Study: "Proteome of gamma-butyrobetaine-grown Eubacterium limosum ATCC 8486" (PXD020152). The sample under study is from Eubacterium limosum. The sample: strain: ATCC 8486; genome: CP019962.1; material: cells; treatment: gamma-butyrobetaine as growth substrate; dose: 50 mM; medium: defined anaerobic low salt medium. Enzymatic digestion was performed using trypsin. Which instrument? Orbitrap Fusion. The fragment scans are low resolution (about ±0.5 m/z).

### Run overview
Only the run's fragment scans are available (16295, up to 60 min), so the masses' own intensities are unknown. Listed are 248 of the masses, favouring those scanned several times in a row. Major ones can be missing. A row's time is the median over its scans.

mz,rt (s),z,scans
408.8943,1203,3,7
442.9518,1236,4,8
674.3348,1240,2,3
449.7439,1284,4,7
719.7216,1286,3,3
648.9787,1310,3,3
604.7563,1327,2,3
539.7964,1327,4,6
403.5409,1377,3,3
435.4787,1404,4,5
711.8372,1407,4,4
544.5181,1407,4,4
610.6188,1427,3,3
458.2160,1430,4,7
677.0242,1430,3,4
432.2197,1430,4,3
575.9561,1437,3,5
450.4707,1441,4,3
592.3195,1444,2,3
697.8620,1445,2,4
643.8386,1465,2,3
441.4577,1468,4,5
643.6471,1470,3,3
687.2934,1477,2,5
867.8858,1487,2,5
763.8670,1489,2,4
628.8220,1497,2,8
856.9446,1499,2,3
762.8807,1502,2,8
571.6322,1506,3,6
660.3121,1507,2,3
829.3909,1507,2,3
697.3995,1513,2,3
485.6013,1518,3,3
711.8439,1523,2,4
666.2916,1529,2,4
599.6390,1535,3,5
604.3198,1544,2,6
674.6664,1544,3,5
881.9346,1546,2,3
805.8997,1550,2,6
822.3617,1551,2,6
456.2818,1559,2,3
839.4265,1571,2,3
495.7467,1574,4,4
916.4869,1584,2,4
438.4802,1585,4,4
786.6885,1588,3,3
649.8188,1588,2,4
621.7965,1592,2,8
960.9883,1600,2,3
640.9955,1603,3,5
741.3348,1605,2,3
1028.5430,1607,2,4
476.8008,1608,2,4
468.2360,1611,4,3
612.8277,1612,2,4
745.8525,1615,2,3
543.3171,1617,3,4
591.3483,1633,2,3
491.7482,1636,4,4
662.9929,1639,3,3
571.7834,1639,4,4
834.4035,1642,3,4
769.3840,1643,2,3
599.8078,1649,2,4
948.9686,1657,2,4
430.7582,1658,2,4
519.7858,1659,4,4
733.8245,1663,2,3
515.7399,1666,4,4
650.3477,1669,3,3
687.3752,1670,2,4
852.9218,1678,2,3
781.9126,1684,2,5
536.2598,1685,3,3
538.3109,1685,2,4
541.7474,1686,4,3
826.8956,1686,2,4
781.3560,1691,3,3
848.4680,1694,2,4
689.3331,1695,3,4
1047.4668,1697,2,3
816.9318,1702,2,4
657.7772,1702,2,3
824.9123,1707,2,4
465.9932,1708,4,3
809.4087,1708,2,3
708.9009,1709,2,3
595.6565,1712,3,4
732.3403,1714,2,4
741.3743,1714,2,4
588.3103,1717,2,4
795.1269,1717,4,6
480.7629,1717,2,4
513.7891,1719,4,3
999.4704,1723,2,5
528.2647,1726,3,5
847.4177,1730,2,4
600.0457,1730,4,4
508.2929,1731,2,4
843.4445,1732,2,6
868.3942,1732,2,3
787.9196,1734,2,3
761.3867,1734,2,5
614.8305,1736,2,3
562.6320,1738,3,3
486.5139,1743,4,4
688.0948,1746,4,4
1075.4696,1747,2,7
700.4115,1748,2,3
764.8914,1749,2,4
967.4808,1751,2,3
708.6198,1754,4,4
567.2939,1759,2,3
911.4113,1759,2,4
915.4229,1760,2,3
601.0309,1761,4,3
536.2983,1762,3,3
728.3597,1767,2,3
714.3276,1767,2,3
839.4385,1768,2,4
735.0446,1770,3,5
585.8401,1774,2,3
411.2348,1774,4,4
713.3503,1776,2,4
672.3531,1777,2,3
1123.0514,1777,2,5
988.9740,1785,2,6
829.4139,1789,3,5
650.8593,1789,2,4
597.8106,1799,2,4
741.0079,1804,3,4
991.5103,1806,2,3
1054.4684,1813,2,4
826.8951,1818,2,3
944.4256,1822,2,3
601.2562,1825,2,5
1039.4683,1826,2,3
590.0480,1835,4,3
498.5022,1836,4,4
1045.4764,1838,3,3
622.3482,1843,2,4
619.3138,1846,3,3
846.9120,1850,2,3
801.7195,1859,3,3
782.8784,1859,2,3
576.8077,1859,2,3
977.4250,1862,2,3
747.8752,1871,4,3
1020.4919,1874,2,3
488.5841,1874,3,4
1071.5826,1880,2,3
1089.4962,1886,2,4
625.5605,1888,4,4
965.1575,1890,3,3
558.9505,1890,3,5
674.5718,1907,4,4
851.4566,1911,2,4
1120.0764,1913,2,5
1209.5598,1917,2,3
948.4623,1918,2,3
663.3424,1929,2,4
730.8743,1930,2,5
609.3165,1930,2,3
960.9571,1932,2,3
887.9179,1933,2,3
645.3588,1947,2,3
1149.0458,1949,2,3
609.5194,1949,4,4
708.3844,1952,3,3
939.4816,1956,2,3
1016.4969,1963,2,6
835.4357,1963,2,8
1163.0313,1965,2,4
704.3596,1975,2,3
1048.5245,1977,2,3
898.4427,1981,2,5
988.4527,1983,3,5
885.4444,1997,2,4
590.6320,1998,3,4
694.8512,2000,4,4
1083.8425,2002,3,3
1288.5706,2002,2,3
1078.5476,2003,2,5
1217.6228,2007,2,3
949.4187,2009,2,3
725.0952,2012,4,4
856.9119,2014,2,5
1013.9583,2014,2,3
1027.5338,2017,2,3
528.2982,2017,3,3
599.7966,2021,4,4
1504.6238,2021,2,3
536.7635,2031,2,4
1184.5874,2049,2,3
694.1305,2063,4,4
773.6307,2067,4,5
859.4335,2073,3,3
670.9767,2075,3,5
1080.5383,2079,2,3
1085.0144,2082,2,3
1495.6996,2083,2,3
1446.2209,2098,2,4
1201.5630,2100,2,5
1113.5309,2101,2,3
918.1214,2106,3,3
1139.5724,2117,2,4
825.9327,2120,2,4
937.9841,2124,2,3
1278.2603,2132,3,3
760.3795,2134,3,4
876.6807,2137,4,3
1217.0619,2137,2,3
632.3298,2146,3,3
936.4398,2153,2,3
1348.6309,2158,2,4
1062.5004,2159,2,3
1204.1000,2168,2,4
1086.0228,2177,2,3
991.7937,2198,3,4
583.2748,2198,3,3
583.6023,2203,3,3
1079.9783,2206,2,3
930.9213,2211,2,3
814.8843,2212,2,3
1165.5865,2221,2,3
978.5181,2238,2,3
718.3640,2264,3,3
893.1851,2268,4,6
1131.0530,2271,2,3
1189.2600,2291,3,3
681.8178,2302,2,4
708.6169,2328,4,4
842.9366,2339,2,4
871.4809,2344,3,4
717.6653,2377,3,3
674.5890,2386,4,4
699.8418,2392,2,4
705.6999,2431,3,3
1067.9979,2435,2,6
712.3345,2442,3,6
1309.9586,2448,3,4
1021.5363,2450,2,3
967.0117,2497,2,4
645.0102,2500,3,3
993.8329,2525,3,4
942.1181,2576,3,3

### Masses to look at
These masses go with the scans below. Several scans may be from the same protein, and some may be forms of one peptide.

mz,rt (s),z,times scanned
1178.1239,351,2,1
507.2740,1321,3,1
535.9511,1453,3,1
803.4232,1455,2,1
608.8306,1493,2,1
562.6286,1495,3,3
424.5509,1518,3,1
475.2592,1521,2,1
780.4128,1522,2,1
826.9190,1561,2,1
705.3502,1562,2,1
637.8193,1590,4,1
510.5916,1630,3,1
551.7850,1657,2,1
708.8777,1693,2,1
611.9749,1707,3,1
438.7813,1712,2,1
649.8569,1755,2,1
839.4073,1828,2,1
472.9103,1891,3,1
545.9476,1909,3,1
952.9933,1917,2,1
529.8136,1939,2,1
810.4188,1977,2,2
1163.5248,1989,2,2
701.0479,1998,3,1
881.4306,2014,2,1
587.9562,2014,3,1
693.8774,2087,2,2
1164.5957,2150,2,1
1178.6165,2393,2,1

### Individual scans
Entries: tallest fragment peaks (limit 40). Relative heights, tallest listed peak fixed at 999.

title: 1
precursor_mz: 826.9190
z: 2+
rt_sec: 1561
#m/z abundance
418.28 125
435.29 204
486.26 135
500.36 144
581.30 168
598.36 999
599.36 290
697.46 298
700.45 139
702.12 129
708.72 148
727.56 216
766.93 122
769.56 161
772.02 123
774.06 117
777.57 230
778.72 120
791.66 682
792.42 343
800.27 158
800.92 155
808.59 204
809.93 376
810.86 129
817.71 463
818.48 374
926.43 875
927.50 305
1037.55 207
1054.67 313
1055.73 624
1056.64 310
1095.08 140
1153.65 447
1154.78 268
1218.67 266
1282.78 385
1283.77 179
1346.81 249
Best hit: ITGVEVQTGAVYQC[Carbamidomethyl]K [0.99]
Fragment ions:
* 418.28 = y3-NH3
* 435.29 = y3
* 500.36 = b5
* 581.30 = b6-H2O or y4-NH3
* 598.36 = y4
* 697.46 = y5
* 727.56 = b7
* 817.71 = prec-H2O(2+)
* 926.43 = y8
* 927.50 = y8 13C
* 1037.55 = y9-NH3 or b11-H2O
* 1054.67 = y9
* 1055.73 = b11
* 1056.64 = b11 13C
* 1153.65 = y10
* 1154.78 = y10 13C
* 1218.67 = b12
* 1282.78 = y11
* 1283.77 = y11 13C
* 1346.81 = b13

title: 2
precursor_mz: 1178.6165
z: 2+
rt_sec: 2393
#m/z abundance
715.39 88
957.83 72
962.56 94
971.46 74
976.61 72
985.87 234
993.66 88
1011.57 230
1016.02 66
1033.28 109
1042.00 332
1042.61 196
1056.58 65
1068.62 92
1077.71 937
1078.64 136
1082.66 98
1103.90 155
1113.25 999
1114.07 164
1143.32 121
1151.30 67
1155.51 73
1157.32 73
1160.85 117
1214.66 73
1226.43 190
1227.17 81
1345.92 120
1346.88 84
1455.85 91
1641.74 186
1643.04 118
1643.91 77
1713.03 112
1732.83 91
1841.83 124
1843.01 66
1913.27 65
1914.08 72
Best hit: IIGAIGVSGGSVAEDESVAQ[Deamidated]AGLAAL [0.90]
Fragment ions:
* 715.39 = y8
* 993.66 = b12-H2O
* 1011.57 = b12
* 1082.66 = b13
* 1345.92 = y14
* 1346.88 = y14 13C
* 1455.85 = b16
* 1641.74 = b18
* 1713.03 = b19
* 1732.83 = y19
* 1841.83 = b20
* 1843.01 = b20 13C

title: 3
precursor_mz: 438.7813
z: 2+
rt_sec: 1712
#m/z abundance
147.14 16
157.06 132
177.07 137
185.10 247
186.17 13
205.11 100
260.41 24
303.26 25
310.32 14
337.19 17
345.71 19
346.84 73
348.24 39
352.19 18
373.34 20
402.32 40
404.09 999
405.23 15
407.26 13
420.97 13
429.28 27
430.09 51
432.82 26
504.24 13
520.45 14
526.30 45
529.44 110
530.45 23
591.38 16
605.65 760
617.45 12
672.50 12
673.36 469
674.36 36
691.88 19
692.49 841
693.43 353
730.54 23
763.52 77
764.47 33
Best hit: LAYGVILK [0.99]
Fragment ions:
* 147.14 = y1
* 157.06 = a2
* 185.10 = b2
* 260.41 = y2
* 346.84 = y6(2+)
* 348.24 = b3
* 373.34 = y3
* 529.44 = y5
* 530.45 = y5 13C
* 617.45 = b6
* 692.49 = y6
* 693.43 = y6 13C
* 730.54 = b7
* 763.52 = y7
* 764.47 = y7 13C

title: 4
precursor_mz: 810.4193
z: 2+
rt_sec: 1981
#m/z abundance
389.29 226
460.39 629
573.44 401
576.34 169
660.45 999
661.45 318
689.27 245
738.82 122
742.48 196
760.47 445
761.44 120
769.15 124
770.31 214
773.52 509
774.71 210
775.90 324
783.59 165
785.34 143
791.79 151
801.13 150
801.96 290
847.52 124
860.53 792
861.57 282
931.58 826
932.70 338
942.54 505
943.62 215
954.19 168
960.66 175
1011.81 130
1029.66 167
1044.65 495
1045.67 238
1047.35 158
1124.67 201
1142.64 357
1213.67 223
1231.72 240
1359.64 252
Best hit: MEDSLLASISIAQNK [0.99]
Fragment ions:
* 389.29 = y3
* 460.39 = y4
* 573.44 = y5
* 576.34 = b5
* 660.45 = y6
* 661.45 = y6 13C
* 689.27 = b6
* 742.48 = b7-H2O
* 760.47 = b7
* 761.44 = b7 13C
* 773.52 = y7
* 774.71 = y7 13C
* 847.52 = b8
* 860.53 = y8
* 861.57 = y8 13C
* 931.58 = y9
* 932.70 = y9 13C
* 942.54 = b9-H2O
* 943.62 = b9-H2O 13C
* 960.66 = b9
* 1044.65 = y10
* 1045.67 = y10 13C
* 1142.64 = b11-H2O
* 1213.67 = b12-H2O
* 1231.72 = b12
* 1359.64 = b13 or y13

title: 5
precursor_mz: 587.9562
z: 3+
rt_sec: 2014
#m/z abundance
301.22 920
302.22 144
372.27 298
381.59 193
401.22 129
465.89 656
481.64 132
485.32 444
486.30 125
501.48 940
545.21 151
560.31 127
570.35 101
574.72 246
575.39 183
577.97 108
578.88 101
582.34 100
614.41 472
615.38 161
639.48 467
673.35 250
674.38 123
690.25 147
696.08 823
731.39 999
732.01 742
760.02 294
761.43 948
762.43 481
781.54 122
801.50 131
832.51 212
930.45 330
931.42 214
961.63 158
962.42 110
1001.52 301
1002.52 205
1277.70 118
Best hit: VTDDEIQEAFELAGPK [0.99]
Fragment ions:
* 301.22 = y3
* 372.27 = y4
* 401.22 = b7(2+)
* 465.89 = b8(2+)
* 481.64 = y9(2+)
* 485.32 = y5
* 486.30 = y5 13C
* 501.48 = b9(2+)
* 545.21 = y10(2+)
* 560.31 = b5
* 574.72 = b10(2+)
* 582.34 = prec-H2O(3+)
* 614.41 = y6
* 615.38 = y6 13C
* 639.48 = b11(2+)
* 673.35 = b6
* 674.38 = b6 13C
* 696.08 = b12(2+)
* 731.39 = b13(2+)
* 760.02 = b14(2+)
* 761.43 = y7
* 762.43 = y7 13C
* 781.54 = y14(2+)
* 801.50 = b7
* 832.51 = y8
* 930.45 = b8
* 931.42 = b8 13C
* 961.63 = y9
* 1001.52 = b9
* 1002.52 = b9 13C
* 1277.70 = b11

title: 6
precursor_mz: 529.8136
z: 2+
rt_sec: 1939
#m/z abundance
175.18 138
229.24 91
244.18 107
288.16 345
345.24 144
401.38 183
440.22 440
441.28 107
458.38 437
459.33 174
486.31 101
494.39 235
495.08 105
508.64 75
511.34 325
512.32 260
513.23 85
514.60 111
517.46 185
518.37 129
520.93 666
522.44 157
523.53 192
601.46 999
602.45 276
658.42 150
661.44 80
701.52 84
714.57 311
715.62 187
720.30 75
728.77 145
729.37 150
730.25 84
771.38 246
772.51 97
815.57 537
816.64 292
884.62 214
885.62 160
Best hit: SGVTLAELIR [0.99]
Fragment ions:
* 175.18 = y1
* 244.18 = b3
* 288.16 = y2
* 345.24 = b4
* 401.38 = y3
* 458.38 = b5
* 459.33 = b5 13C
* 486.31 = y9(2+)
* 511.34 = b6-H2O
* 520.93 = prec-H2O(2+)
* 601.46 = y5
* 602.45 = y5 13C
* 658.42 = b7
* 714.57 = y6
* 715.62 = y6 13C
* 771.38 = b8
* 772.51 = b8 13C
* 815.57 = y7
* 816.64 = y7 13C
* 884.62 = b9

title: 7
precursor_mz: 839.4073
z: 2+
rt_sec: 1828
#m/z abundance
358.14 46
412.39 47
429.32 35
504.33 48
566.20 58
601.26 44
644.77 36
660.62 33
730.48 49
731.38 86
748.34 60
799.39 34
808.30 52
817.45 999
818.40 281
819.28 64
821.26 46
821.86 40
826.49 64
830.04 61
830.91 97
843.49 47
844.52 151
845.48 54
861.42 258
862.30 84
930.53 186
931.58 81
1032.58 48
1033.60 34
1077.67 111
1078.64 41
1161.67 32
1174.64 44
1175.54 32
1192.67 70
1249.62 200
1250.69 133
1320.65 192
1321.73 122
Best hit: SGNVAGDFLPSESELR [0.90]
Fragment ions:
* 358.14 = b4
* 429.32 = b5
* 504.33 = y4
* 601.26 = b7
* 730.48 = b8-H2O
* 731.38 = b8-NH3
* 748.34 = b8
* 799.39 = y7-H2O
* 817.45 = y7
* 818.40 = y7 13C
* 843.49 = b9-H2O
* 844.52 = b9-NH3
* 845.48 = b9-NH3 13C
* 861.42 = b9
* 862.30 = b9 13C
* 930.53 = y8
* 931.58 = y8 13C
* 1077.67 = y9
* 1078.64 = y9 13C
* 1192.67 = y10
* 1249.62 = y11
* 1250.69 = y11 13C
* 1320.65 = y12
* 1321.73 = y12 13C

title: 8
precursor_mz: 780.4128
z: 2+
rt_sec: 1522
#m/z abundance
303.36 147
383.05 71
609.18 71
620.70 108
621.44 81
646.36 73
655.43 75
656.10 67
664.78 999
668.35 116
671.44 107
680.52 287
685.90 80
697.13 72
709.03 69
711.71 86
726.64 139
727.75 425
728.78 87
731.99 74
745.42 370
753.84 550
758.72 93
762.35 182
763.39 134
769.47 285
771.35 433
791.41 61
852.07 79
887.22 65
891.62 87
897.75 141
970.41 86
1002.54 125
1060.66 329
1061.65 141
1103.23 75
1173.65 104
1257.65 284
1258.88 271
Best hit: TVSVIYQTHLDQR [0.99]
Fragment ions:
* 303.36 = y2
* 646.36 = b6-NH3
* 668.35 = y5
* 671.44 = y11-H2O(2+)
* 680.52 = y11(2+)
* 769.47 = y6
* 771.35 = prec-H2O(2+)
* 791.41 = b7
* 897.75 = y7
* 1060.66 = y8
* 1061.65 = y8 13C
* 1173.65 = y9
* 1257.65 = b11

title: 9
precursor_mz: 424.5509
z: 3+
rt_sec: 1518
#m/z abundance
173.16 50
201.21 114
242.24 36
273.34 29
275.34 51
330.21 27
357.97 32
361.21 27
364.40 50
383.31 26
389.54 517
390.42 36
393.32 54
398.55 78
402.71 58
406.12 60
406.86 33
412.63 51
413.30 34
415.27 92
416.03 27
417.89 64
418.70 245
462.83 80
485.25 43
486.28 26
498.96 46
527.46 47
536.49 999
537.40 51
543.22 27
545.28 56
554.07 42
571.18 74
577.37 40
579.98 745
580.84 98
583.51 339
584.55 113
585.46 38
Best hit: ISFLHEPSEGR [0.99]
Fragment ions:
* 173.16 = a2
* 201.21 = b2
* 361.21 = y3
* 418.70 = prec-H2O(3+)
* 536.49 = y9(2+)
* 545.28 = y5
* 579.98 = y10(2+)

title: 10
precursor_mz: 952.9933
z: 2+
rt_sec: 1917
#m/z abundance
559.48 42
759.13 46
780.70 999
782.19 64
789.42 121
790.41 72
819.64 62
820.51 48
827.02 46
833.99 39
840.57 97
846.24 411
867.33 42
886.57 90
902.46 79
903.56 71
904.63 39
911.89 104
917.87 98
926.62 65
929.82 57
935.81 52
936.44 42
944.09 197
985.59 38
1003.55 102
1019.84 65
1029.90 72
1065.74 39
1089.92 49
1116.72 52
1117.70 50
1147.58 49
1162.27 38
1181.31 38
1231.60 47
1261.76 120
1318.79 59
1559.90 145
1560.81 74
Best hit: ITMPSGGPVYITEN[Deamidated]GVIR [0.85] or other [0.15]
Fragment ions:
* 559.48 = y5
* 780.70 = y15(2+)
* 789.42 = y7
* 790.41 = y7 13C
* 840.57 = b9
* 846.24 = y16(2+)
* 902.46 = y8
* 944.09 = prec-H2O(2+)
* 985.59 = b10-H2O
* 1003.55 = b10
* 1065.74 = y9
* 1116.72 = b11
* 1147.58 = y10-NH3
* 1261.76 = y11
* 1559.90 = y15
* 1560.81 = y15 13C

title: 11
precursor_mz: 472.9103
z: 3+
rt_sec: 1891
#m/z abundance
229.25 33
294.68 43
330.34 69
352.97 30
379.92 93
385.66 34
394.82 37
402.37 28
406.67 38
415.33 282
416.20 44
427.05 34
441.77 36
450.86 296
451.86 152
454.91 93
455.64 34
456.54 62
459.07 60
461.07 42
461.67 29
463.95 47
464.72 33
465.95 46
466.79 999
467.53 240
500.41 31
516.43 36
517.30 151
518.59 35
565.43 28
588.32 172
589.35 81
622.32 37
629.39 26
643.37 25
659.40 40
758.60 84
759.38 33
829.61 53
Best hit: MAAIIEEAADNIR [0.99]
Fragment ions:
* 294.68 = y5(2+)
* 330.34 = y6(2+)
* 379.92 = b7(2+)
* 394.82 = y7(2+)
* 402.37 = y3
* 415.33 = b8(2+)
* 466.79 = prec-H2O(3+)
* 500.41 = b5
* 517.30 = y4
* 565.43 = b11(2+)
* 588.32 = y5
* 589.35 = y5 13C
* 629.39 = b6
* 643.37 = y12(2+)
* 659.40 = y6
* 758.60 = b7

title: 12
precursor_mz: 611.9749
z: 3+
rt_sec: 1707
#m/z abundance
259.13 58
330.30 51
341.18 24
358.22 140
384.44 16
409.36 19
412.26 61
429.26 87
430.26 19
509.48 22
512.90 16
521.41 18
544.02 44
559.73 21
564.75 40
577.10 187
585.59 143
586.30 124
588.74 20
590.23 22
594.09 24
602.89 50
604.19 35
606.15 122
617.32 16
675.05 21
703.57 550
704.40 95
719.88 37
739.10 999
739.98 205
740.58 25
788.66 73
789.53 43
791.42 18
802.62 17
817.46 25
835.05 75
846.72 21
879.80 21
Best hit: SGNVAGDFLPSESELRR [0.99]
Fragment ions:
* 259.13 = b3
* 341.18 = b4-NH3
* 358.22 = b4
* 429.26 = b5
* 430.26 = b5 13C
* 544.02 = y9(2+)
* 577.10 = y16-H2O(3+)
* 606.15 = prec-H2O(3+)
* 675.05 = y11(2+)
* 703.57 = y12(2+)
* 739.10 = y13(2+)
* 788.66 = y14(2+)

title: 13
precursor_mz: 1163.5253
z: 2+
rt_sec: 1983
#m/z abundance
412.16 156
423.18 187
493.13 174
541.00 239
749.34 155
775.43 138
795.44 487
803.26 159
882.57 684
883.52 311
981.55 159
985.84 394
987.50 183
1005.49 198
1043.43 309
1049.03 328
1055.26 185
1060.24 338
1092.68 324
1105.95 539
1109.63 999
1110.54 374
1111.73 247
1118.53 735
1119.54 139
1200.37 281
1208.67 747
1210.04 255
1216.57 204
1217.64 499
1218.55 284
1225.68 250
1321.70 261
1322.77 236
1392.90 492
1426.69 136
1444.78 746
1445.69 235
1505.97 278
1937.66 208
Best hit: not identified

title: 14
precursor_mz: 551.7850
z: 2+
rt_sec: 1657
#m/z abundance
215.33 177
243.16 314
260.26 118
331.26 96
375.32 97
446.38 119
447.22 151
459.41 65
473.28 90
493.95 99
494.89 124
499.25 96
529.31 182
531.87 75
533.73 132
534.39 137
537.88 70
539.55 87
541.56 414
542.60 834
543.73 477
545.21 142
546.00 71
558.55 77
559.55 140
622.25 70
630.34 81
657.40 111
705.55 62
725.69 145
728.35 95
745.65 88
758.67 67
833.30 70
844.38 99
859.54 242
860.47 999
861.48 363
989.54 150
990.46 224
Best hit: IEDDALAN[Deamidated]LK [0.98]
Fragment ions:
* 243.16 = b2
* 260.26 = y2
* 375.32 = y3
* 446.38 = y4
* 473.28 = b4
* 542.60 = prec-H2O(2+)
* 630.34 = y6
* 657.40 = b6
* 728.35 = b7
* 860.47 = y8
* 861.48 = y8 13C
* 989.54 = y9

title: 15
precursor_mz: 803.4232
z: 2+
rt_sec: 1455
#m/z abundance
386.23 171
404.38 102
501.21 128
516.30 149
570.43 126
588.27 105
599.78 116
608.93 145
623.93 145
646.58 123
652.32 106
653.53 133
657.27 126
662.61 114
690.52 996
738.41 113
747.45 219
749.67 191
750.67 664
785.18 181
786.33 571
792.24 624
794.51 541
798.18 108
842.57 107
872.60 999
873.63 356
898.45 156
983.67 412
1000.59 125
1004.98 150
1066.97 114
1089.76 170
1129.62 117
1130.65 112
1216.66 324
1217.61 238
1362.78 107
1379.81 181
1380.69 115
Best hit: LLYSEQPEEIKEK [0.99]
Fragment ions:
* 404.38 = y3
* 501.21 = y8(2+)
* 588.27 = b5-H2O
* 608.93 = y10(2+)
* 646.58 = y5
* 690.52 = y11(2+)
* 794.51 = prec-H2O(2+)
* 872.60 = y7
* 873.63 = y7 13C
* 1000.59 = y8
* 1089.76 = b9
* 1129.62 = y9
* 1216.66 = y10
* 1217.61 = y10 13C
* 1362.78 = y11-NH3
* 1379.81 = y11
* 1380.69 = y11 13C

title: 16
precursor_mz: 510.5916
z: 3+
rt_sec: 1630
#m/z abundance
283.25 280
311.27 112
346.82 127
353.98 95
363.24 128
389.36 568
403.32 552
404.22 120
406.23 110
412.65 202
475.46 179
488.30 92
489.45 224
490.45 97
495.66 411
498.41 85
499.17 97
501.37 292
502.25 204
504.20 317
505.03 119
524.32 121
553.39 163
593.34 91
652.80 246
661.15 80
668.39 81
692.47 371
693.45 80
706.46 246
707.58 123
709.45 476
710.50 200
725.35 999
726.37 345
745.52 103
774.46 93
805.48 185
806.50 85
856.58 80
Best hit: LIGHGDIVGDFSDGK [0.99]
Fragment ions:
* 353.98 = b7(2+)
* 363.24 = y7(2+)
* 403.32 = b8(2+)
* 406.23 = y4
* 412.65 = y8(2+)
* 489.45 = b10(2+)
* 553.39 = y5
* 593.34 = b6
* 652.80 = y13(2+)
* 668.39 = y6
* 692.47 = b14(2+)
* 706.46 = b7
* 707.58 = b7 13C
* 725.35 = y7
* 726.37 = y7 13C
* 805.48 = b8
* 806.50 = b8 13C

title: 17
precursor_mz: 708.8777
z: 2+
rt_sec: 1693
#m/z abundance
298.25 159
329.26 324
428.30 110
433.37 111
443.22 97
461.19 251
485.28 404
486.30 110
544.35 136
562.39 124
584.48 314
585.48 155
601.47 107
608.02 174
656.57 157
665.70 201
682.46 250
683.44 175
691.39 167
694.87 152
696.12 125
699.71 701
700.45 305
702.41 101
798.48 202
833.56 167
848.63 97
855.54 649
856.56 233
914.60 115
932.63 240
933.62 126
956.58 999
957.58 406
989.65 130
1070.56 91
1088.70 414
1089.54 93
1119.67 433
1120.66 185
Best hit: SPLYTGDVVGVGPR [0.99]
Fragment ions:
* 298.25 = b3
* 329.26 = y3
* 428.30 = y4
* 433.37 = a4
* 443.22 = b4-H2O
* 461.19 = b4
* 485.28 = y5
* 486.30 = y5 13C
* 544.35 = b5-H2O
* 562.39 = b5
* 584.48 = y6
* 585.48 = y6 13C
* 601.47 = b6-H2O
* 608.02 = y12-H2O(2+)
* 656.57 = y13-H2O(2+)
* 665.70 = y13(2+)
* 683.44 = y7
* 699.71 = prec-H2O(2+)
* 798.48 = y8
* 833.56 = b8
* 855.54 = y9
* 856.56 = y9 13C
* 914.60 = b9-H2O
* 932.63 = b9
* 933.62 = b9 13C
* 956.58 = y10
* 957.58 = y10 13C
* 989.65 = b10
* 1070.56 = b11-H2O
* 1088.70 = b11
* 1089.54 = b11 13C
* 1119.67 = y11
* 1120.66 = y11 13C

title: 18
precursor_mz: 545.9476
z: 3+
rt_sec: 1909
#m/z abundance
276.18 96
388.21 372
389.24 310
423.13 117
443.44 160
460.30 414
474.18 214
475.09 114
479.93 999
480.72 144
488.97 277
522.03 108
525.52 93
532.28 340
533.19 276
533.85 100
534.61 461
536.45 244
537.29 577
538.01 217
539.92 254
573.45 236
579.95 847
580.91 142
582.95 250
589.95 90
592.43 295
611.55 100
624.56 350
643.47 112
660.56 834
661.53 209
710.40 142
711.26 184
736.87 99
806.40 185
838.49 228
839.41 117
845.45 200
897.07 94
Relative to scan 4, this peptide measures about 16.00 Da heavier. The peaks in common include that scan's y4, y5 and y6. Moved by the same mass: that scan's b5 to 592.43.
Best hit: M[Oxidation]EDSLLASISIAQNK [0.90]
Fragment ions:
* 460.30 = y4
* 479.93 = b9-H2O(2+)
* 488.97 = b9(2+)
* 532.28 = b10(2+)
* 573.45 = y5
* 592.43 = b5
* 624.56 = b12(2+)
* 643.47 = y6-NH3
* 660.56 = y6
* 661.53 = y6 13C
* 845.45 = b8-H2O

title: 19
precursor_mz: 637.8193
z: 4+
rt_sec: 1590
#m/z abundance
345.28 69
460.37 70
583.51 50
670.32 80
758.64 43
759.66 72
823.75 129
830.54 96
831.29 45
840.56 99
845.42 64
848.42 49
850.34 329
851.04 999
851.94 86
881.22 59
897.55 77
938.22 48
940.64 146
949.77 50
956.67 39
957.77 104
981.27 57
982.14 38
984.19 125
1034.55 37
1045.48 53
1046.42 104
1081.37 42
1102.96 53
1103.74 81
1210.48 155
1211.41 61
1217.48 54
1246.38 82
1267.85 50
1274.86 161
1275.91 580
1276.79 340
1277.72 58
Best hit: IDSIHSSITGHTLHEDLSEDTIK [0.60] or other [0.40]
Fragment ions:
* 848.42 = y15(2+)

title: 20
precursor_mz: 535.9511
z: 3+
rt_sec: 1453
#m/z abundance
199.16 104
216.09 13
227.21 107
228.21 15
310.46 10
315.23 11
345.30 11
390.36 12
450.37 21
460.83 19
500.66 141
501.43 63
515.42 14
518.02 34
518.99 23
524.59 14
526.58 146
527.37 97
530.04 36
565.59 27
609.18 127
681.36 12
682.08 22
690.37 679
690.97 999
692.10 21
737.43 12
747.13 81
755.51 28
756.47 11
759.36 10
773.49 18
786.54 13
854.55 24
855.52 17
Best hit: LLYSEQPEEIKEK [0.90]
Fragment ions:
* 199.16 = a2
* 227.21 = b2
* 500.66 = y8(2+)
* 530.04 = prec-H2O(3+)
* 565.59 = y9(2+)
* 609.18 = y10(2+)
* 690.37 = y11(2+)
* 747.13 = y12(2+)
* 854.55 = y7-H2O

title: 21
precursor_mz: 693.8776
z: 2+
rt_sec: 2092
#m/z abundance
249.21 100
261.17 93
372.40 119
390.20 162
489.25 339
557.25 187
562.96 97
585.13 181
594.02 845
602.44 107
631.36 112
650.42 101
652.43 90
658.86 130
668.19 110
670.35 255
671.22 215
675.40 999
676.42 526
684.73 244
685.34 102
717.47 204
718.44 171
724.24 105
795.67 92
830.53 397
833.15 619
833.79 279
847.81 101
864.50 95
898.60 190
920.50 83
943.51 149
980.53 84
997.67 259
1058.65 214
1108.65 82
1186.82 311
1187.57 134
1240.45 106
Best hit: TVQDILN[Deamidated]IVENK [0.99]
Fragment ions:
* 261.17 = y2
* 390.20 = y3
* 489.25 = y4
* 557.25 = b5
* 594.02 = y10(2+)
* 602.44 = y5
* 652.43 = b6-H2O
* 670.35 = b6
* 717.47 = y6
* 830.53 = y7
* 898.60 = b8
* 943.51 = y8
* 980.53 = b9-NH3
* 997.67 = b9
* 1058.65 = y9
* 1108.65 = b10-H2O
* 1186.82 = y10

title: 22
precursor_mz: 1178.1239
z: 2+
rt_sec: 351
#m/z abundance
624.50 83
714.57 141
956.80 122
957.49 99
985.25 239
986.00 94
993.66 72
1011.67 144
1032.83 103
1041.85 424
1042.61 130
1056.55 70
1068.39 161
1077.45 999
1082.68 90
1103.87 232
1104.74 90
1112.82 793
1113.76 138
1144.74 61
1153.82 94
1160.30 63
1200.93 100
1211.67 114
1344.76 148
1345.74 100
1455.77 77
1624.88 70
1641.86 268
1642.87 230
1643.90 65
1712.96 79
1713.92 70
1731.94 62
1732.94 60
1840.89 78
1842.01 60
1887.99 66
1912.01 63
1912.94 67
Against scan 2, the neutral mass is about 0.99 Da lighter. The peaks in common include scan 2's b12, b13, b16, b18 and b19.
Best hit: IIGAIGVSGGSVAEDESVAQAGLAAL [0.90]
Fragment ions:
* 624.50 = b7
* 714.57 = y8
* 993.66 = b12-H2O
* 1011.67 = b12
* 1082.68 = b13
* 1144.74 = y12
* 1211.67 = b14
* 1344.76 = y14
* 1345.74 = y14 13C
* 1455.77 = b16
* 1624.88 = b18-NH3
* 1641.86 = b18
* 1642.87 = b18 13C
* 1712.96 = b19
* 1731.94 = y19
* 1732.94 = y19 13C
* 1840.89 = b20
* 1842.01 = b20 13C
* 1887.99 = y21
* 1912.01 = b21
* 1912.94 = b21 13C

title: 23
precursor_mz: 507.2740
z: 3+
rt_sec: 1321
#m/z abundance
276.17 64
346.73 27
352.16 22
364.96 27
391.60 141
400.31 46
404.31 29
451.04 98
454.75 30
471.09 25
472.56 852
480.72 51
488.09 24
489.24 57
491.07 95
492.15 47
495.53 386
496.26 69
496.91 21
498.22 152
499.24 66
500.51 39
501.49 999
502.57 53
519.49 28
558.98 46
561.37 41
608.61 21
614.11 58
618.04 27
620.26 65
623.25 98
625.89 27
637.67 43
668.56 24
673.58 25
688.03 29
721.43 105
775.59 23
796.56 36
Best hit: KASIQLSATDTQTR [0.99]
Fragment ions:
* 276.17 = y2
* 391.60 = b8-H2O(2+) or b8-NH3(2+)
* 404.31 = y3
* 451.04 = b9(2+)
* 496.91 = y9(2+)
* 501.49 = prec-H2O(3+)
* 558.98 = b11(2+)
* 620.26 = y5
* 623.25 = b12(2+) or b6-H2O
* 721.43 = y6

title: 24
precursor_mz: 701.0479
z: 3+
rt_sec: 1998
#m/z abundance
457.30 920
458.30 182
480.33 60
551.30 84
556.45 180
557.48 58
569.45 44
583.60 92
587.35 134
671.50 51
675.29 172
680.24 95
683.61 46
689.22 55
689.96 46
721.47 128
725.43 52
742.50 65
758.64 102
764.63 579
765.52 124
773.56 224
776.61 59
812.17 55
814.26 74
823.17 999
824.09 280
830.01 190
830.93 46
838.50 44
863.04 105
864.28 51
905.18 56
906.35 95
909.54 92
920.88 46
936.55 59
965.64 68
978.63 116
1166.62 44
Best hit: VGGAQAVAALAYGTESVVPVNK [0.90]
Fragment ions:
* 457.30 = y4
* 458.30 = y4 13C
* 556.45 = y5
* 557.48 = y5 13C
* 671.50 = b15-H2O(2+)
* 742.50 = y7
* 764.63 = b17-H2O(2+)
* 773.56 = b17(2+)
* 823.17 = b18(2+)
* 838.50 = b10
* 909.54 = b11

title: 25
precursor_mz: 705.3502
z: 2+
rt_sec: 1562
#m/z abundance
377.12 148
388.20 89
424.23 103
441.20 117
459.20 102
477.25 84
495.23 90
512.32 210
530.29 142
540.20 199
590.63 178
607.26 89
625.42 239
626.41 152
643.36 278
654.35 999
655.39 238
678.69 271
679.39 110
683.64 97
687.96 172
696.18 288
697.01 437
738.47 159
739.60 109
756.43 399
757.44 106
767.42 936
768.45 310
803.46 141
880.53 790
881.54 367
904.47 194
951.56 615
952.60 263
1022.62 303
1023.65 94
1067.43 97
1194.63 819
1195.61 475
Best hit: SQGDAALINYTEK [0.99]
Fragment ions:
* 377.12 = y3
* 388.20 = b4
* 441.20 = b5-H2O
* 459.20 = b5
* 530.29 = b6
* 540.20 = y4
* 625.42 = b7-H2O
* 643.36 = b7
* 654.35 = y5
* 655.39 = y5 13C
* 738.47 = b8-H2O
* 756.43 = b8
* 757.44 = b8 13C
* 767.42 = y6
* 768.45 = y6 13C
* 880.53 = y7
* 881.54 = y7 13C
* 951.56 = y8
* 952.60 = y8 13C
* 1022.62 = y9
* 1023.65 = y9 13C
* 1194.63 = y11
* 1195.61 = y11 13C

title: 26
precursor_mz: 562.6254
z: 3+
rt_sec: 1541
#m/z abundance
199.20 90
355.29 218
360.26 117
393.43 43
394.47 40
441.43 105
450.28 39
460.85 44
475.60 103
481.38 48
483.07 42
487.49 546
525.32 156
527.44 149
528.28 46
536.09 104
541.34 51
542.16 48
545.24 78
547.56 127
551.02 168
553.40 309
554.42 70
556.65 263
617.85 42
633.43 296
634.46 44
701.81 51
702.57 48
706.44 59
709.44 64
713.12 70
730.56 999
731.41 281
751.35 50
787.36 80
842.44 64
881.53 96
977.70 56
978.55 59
Relative to scan 16, this peptide measures about 156.10 Da heavier. Shared peaks include that scan's b7. Moved by the same mass, divided by the ion's charge: that scan's y5 to 709.44 (y6 here), y7 to 881.53 (y8 here), y7(2+) to 441.43 (y8(2+) here), y13(2+) to 730.56 (y14(2+) here).
Best hit: LIGHGDIVGDFSDGKR [0.99]
Fragment ions:
* 199.20 = a2
* 355.29 = y6(2+)
* 360.26 = y3
* 441.43 = y8(2+)
* 487.49 = y14(3+)
* 525.32 = y15(3+)
* 545.24 = y5-NH3
* 547.56 = y10(2+)
* 556.65 = prec-H2O(3+)
* 633.43 = y12(2+)
* 701.81 = y13(2+)
* 706.44 = b7
* 709.44 = y6
* 730.56 = y14(2+)
* 787.36 = y15(2+)
* 881.53 = y8
* 977.70 = b10

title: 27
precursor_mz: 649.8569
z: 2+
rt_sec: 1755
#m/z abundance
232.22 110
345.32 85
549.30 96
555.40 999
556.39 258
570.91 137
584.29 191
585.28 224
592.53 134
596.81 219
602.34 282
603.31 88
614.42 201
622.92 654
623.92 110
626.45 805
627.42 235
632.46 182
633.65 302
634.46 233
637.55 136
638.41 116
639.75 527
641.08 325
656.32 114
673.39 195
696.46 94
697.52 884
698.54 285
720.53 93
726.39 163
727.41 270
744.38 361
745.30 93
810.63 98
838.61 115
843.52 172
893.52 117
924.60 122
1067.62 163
Best hit: SASENLAAPLLGR [0.99]
Fragment ions:
* 232.22 = y2
* 345.32 = y3
* 555.40 = y5
* 556.39 = y5 13C
* 570.91 = y11(2+)
* 584.29 = b6-H2O
* 585.28 = b6-NH3
* 602.34 = b6
* 603.31 = b6 13C
* 626.45 = y6
* 627.42 = y6 13C
* 641.08 = prec-H2O(2+)
* 656.32 = b7-NH3
* 673.39 = b7
* 697.52 = y7
* 698.54 = y7 13C
* 726.39 = b8-H2O
* 727.41 = b8-NH3
* 744.38 = b8
* 745.30 = b8 13C
* 810.63 = y8
* 924.60 = y9
* 1067.62 = b11

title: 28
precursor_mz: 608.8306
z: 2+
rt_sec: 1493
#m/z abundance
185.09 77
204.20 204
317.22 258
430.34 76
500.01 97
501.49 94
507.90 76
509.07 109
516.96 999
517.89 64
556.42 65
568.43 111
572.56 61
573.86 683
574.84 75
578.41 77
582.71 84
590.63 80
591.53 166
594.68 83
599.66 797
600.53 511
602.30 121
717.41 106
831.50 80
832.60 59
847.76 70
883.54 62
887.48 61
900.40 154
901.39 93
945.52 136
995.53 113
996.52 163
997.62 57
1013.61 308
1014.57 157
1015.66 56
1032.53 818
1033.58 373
Best hit: AISNNDTALLGK [0.99]
Fragment ions:
* 185.09 = b2
* 204.20 = y2
* 317.22 = y3
* 430.34 = y4
* 500.01 = b5
* 501.49 = y5
* 507.90 = y10-H2O(2+)
* 516.96 = y10(2+)
* 599.66 = prec-H2O(2+)
* 602.30 = y6
* 717.41 = y7
* 831.50 = y8
* 883.54 = b9-NH3
* 900.40 = b9
* 901.39 = b9 13C
* 945.52 = y9
* 995.53 = b10-H2O
* 996.52 = b10-NH3
* 997.62 = b10-NH3 13C
* 1013.61 = b10
* 1014.57 = b10 13C
* 1032.53 = y10
* 1033.58 = y10 13C

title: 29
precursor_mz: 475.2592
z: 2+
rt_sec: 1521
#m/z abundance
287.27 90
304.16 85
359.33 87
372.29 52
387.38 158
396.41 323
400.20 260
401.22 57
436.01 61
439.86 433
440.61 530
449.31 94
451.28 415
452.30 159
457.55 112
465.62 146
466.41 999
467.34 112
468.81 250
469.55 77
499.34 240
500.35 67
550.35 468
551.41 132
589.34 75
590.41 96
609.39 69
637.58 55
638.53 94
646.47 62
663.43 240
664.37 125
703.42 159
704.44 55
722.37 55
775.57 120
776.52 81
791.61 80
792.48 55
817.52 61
Best hit: GTQIVFER [0.99]
Fragment ions:
* 287.27 = b3
* 304.16 = y2
* 372.29 = a4
* 396.41 = y6(2+)
* 400.20 = b4
* 401.22 = b4 13C
* 451.28 = y3
* 452.30 = y3 13C
* 466.41 = prec-H2O(2+)
* 499.34 = b5
* 500.35 = b5 13C
* 550.35 = y4
* 551.41 = y4 13C
* 663.43 = y5
* 664.37 = y5 13C
* 775.57 = b7
* 791.61 = y6

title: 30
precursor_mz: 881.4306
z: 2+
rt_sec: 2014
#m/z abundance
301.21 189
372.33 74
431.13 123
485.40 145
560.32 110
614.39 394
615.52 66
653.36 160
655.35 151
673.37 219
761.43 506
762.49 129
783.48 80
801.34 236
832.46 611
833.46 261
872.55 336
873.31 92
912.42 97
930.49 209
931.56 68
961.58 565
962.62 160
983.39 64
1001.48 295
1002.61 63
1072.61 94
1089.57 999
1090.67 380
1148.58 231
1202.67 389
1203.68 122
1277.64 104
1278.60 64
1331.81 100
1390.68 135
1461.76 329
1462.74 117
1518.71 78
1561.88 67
The same neutral mass as scan 5, in a different charge state and at about the same time. The peaks in common include scan 5's b11, y3, y4, y5, y6, y7, y8 and y9.
Best hit: VTDDEIQEAFELAGPK [0.99]
Fragment ions:
* 301.21 = y3
* 372.33 = y4
* 431.13 = b4
* 485.40 = y5
* 560.32 = b5
* 614.39 = y6
* 615.52 = y6 13C
* 655.35 = b6-H2O
* 673.37 = b6
* 761.43 = y7
* 762.49 = y7 13C
* 783.48 = b7-H2O
* 801.34 = b7
* 832.46 = y8
* 833.46 = y8 13C
* 872.55 = prec-H2O(2+)
* 912.42 = b8-H2O
* 930.49 = b8
* 931.56 = b8 13C
* 961.58 = y9
* 962.62 = y9 13C
* 983.39 = b9-H2O
* 1001.48 = b9
* 1002.61 = b9 13C
* 1072.61 = y10-NH3
* 1089.57 = y10
* 1090.67 = y10 13C
* 1148.58 = b10
* 1202.67 = y11
* 1203.68 = y11 13C
* 1277.64 = b11
* 1278.60 = b11 13C
* 1331.81 = y12
* 1390.68 = b12
* 1461.76 = b13
* 1462.74 = b13 13C
* 1518.71 = b14
* 1561.88 = y14

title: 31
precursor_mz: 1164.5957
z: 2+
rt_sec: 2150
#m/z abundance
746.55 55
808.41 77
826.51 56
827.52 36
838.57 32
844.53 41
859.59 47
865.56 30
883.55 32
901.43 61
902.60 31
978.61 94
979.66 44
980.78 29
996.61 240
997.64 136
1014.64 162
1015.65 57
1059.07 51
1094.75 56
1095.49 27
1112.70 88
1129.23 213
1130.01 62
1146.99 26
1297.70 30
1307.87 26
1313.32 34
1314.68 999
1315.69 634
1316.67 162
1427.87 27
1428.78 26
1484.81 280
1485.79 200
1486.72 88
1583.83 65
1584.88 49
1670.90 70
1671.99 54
Best hit: VISEASASVGIPDGWIQNLESR [0.90]
Fragment ions:
* 746.55 = y6
* 826.51 = b9-H2O
* 827.52 = b9-H2O 13C
* 844.53 = b9
* 859.59 = y7
* 883.55 = b10-H2O
* 901.43 = b10
* 902.60 = b10 13C
* 996.61 = b11-H2O
* 997.64 = b11-H2O 13C
* 1014.64 = b11
* 1015.65 = b11 13C
* 1297.70 = y11-NH3
* 1314.68 = y11
* 1315.69 = y11 13C
* 1427.87 = y12
* 1428.78 = y12 13C
* 1484.81 = y13
* 1485.79 = y13 13C
* 1583.83 = y14
* 1584.88 = y14 13C
* 1670.90 = y15
* 1671.99 = y15 13C

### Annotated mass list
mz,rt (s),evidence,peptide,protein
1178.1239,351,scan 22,IIGAIGVSGGSVAEDESVAQAGLAAL,DNA polymerase III subunit delta (A0AAC9QWA2)
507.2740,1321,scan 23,KASIQLSATDTQTR,proA
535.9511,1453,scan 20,LLYSEQPEEIKEK,GntR family transcriptional regulator (A0ABT5UPQ2)
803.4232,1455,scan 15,LLYSEQPEEIKEK,GntR family transcriptional regulator (A0ABT5UPQ2)
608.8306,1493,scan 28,AISNNDTALLGK,GntR family transcriptional regulator (A0ABT5UPQ2)
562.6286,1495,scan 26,LIGHGDIVGDFSDGKR,proA
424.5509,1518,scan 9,ISFLHEPSEGR,cas1
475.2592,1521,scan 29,GTQIVFER,GntR family transcriptional regulator (A0ABT5UPQ2)
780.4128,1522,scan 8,TVSVIYQTHLDQR,cas1
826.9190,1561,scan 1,ITGVEVQTGAVYQC[Carbamidomethyl]K,mnmG
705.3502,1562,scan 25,SQGDAALINYTEK,hisD
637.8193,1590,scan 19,IDSIHSSITGHTLHEDLSEDTIK (uncertain),"GntR family transcriptional regulator (A0ABT5UPQ2), if the peptide is right"
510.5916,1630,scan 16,LIGHGDIVGDFSDGK,proA
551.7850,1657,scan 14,IEDDALAN[Deamidated]LK,Acyl carrier protein (A0A0U3FHD9)
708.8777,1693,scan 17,SPLYTGDVVGVGPR,mnmG
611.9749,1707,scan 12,SGNVAGDFLPSESELRR,GntR family transcriptional regulator (A0ABT5UPQ2)
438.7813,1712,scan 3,LAYGVILK,GntR family transcriptional regulator (A0ABT5UPQ2)
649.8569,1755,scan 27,SASENLAAPLLGR,proA
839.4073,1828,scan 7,SGNVAGDFLPSESELR,GntR family transcriptional regulator (A0ABT5UPQ2)
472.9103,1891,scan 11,MAAIIEEAADNIR,hisD
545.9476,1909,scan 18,M[Oxidation]EDSLLASISIAQNK,DNA polymerase III subunit delta (A0AAC9QWA2)
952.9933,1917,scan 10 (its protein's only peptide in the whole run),ITMPSGGPVYITEN[Deamidated]GVIR,Trimethylamine methyltransferase family protein (A0AAC9QRS6) (rests on one peptide)
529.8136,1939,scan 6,SGVTLAELIR,mnmG
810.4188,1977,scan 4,MEDSLLASISIAQNK,DNA polymerase III subunit delta (A0AAC9QWA2)
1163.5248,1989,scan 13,no label,-
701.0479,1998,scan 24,VGGAQAVAALAYGTESVVPVNK,hisD
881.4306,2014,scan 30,VTDDEIQEAFELAGPK,hisD
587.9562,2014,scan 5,VTDDEIQEAFELAGPK,hisD
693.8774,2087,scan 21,TVQDILN[Deamidated]IVENK,Acyl carrier protein (A0A0U3FHD9)
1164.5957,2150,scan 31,VISEASASVGIPDGWIQNLESR,proA
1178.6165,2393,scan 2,IIGAIGVSGGSVAEDESVAQ[Deamidated]AGLAAL,DNA polymerase III subunit delta (A0AAC9QWA2)

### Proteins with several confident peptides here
- Scans 1, 6 and 17: 3 peptides of tRNA uridine 5-carboxymethylaminomethyl modification enzyme MnmG (mnmG, A0AAC9QS12). These scans cover residues 136-150, 262-275 and 505-514 of its 633 residues.
- Scans 2, 4, 18 and 22: 2 peptides of DNA polymerase III subunit delta (B2M23_15980, A0AAC9QWA2). These scans cover residues 46-60 and 110-135 of its 135 residues.
- Scans 3, 7, 12, 15, 20, 28 and 29: 6 peptides of GntR family transcriptional regulator (PTZ04_11745, A0ABT5UPQ2). These scans cover residues 271-287, 316-323, 407-414, 439-450 and 469-481 of its 483 residues. Scan 19 may belong here too.
- Scans 5, 11, 24, 25 and 30: 4 peptides of Histidinol dehydrogenase (hisD, A0AAC9QSJ8). These scans cover residues 40-52, 63-91 and 183-204 of its 428 residues.
- Scans 8 and 9: 2 peptides of CRISPR-associated endonuclease Cas1 (cas1, A0AAC9W267). These scans cover residues 204-227 of its 332 residues.
- Scans 14 and 21: 2 peptides of Acyl carrier protein (B2M23_15185, A0A0U3FHD9). These scans cover residues 52-73 of its 73 residues.
- Scans 16, 23, 26, 27 and 31: 5 peptides of Gamma-glutamyl phosphate reductase (proA, A0AAC9W596). These scans cover residues 10-23, 52-64, 157-178 and 401-416 of its 429 residues.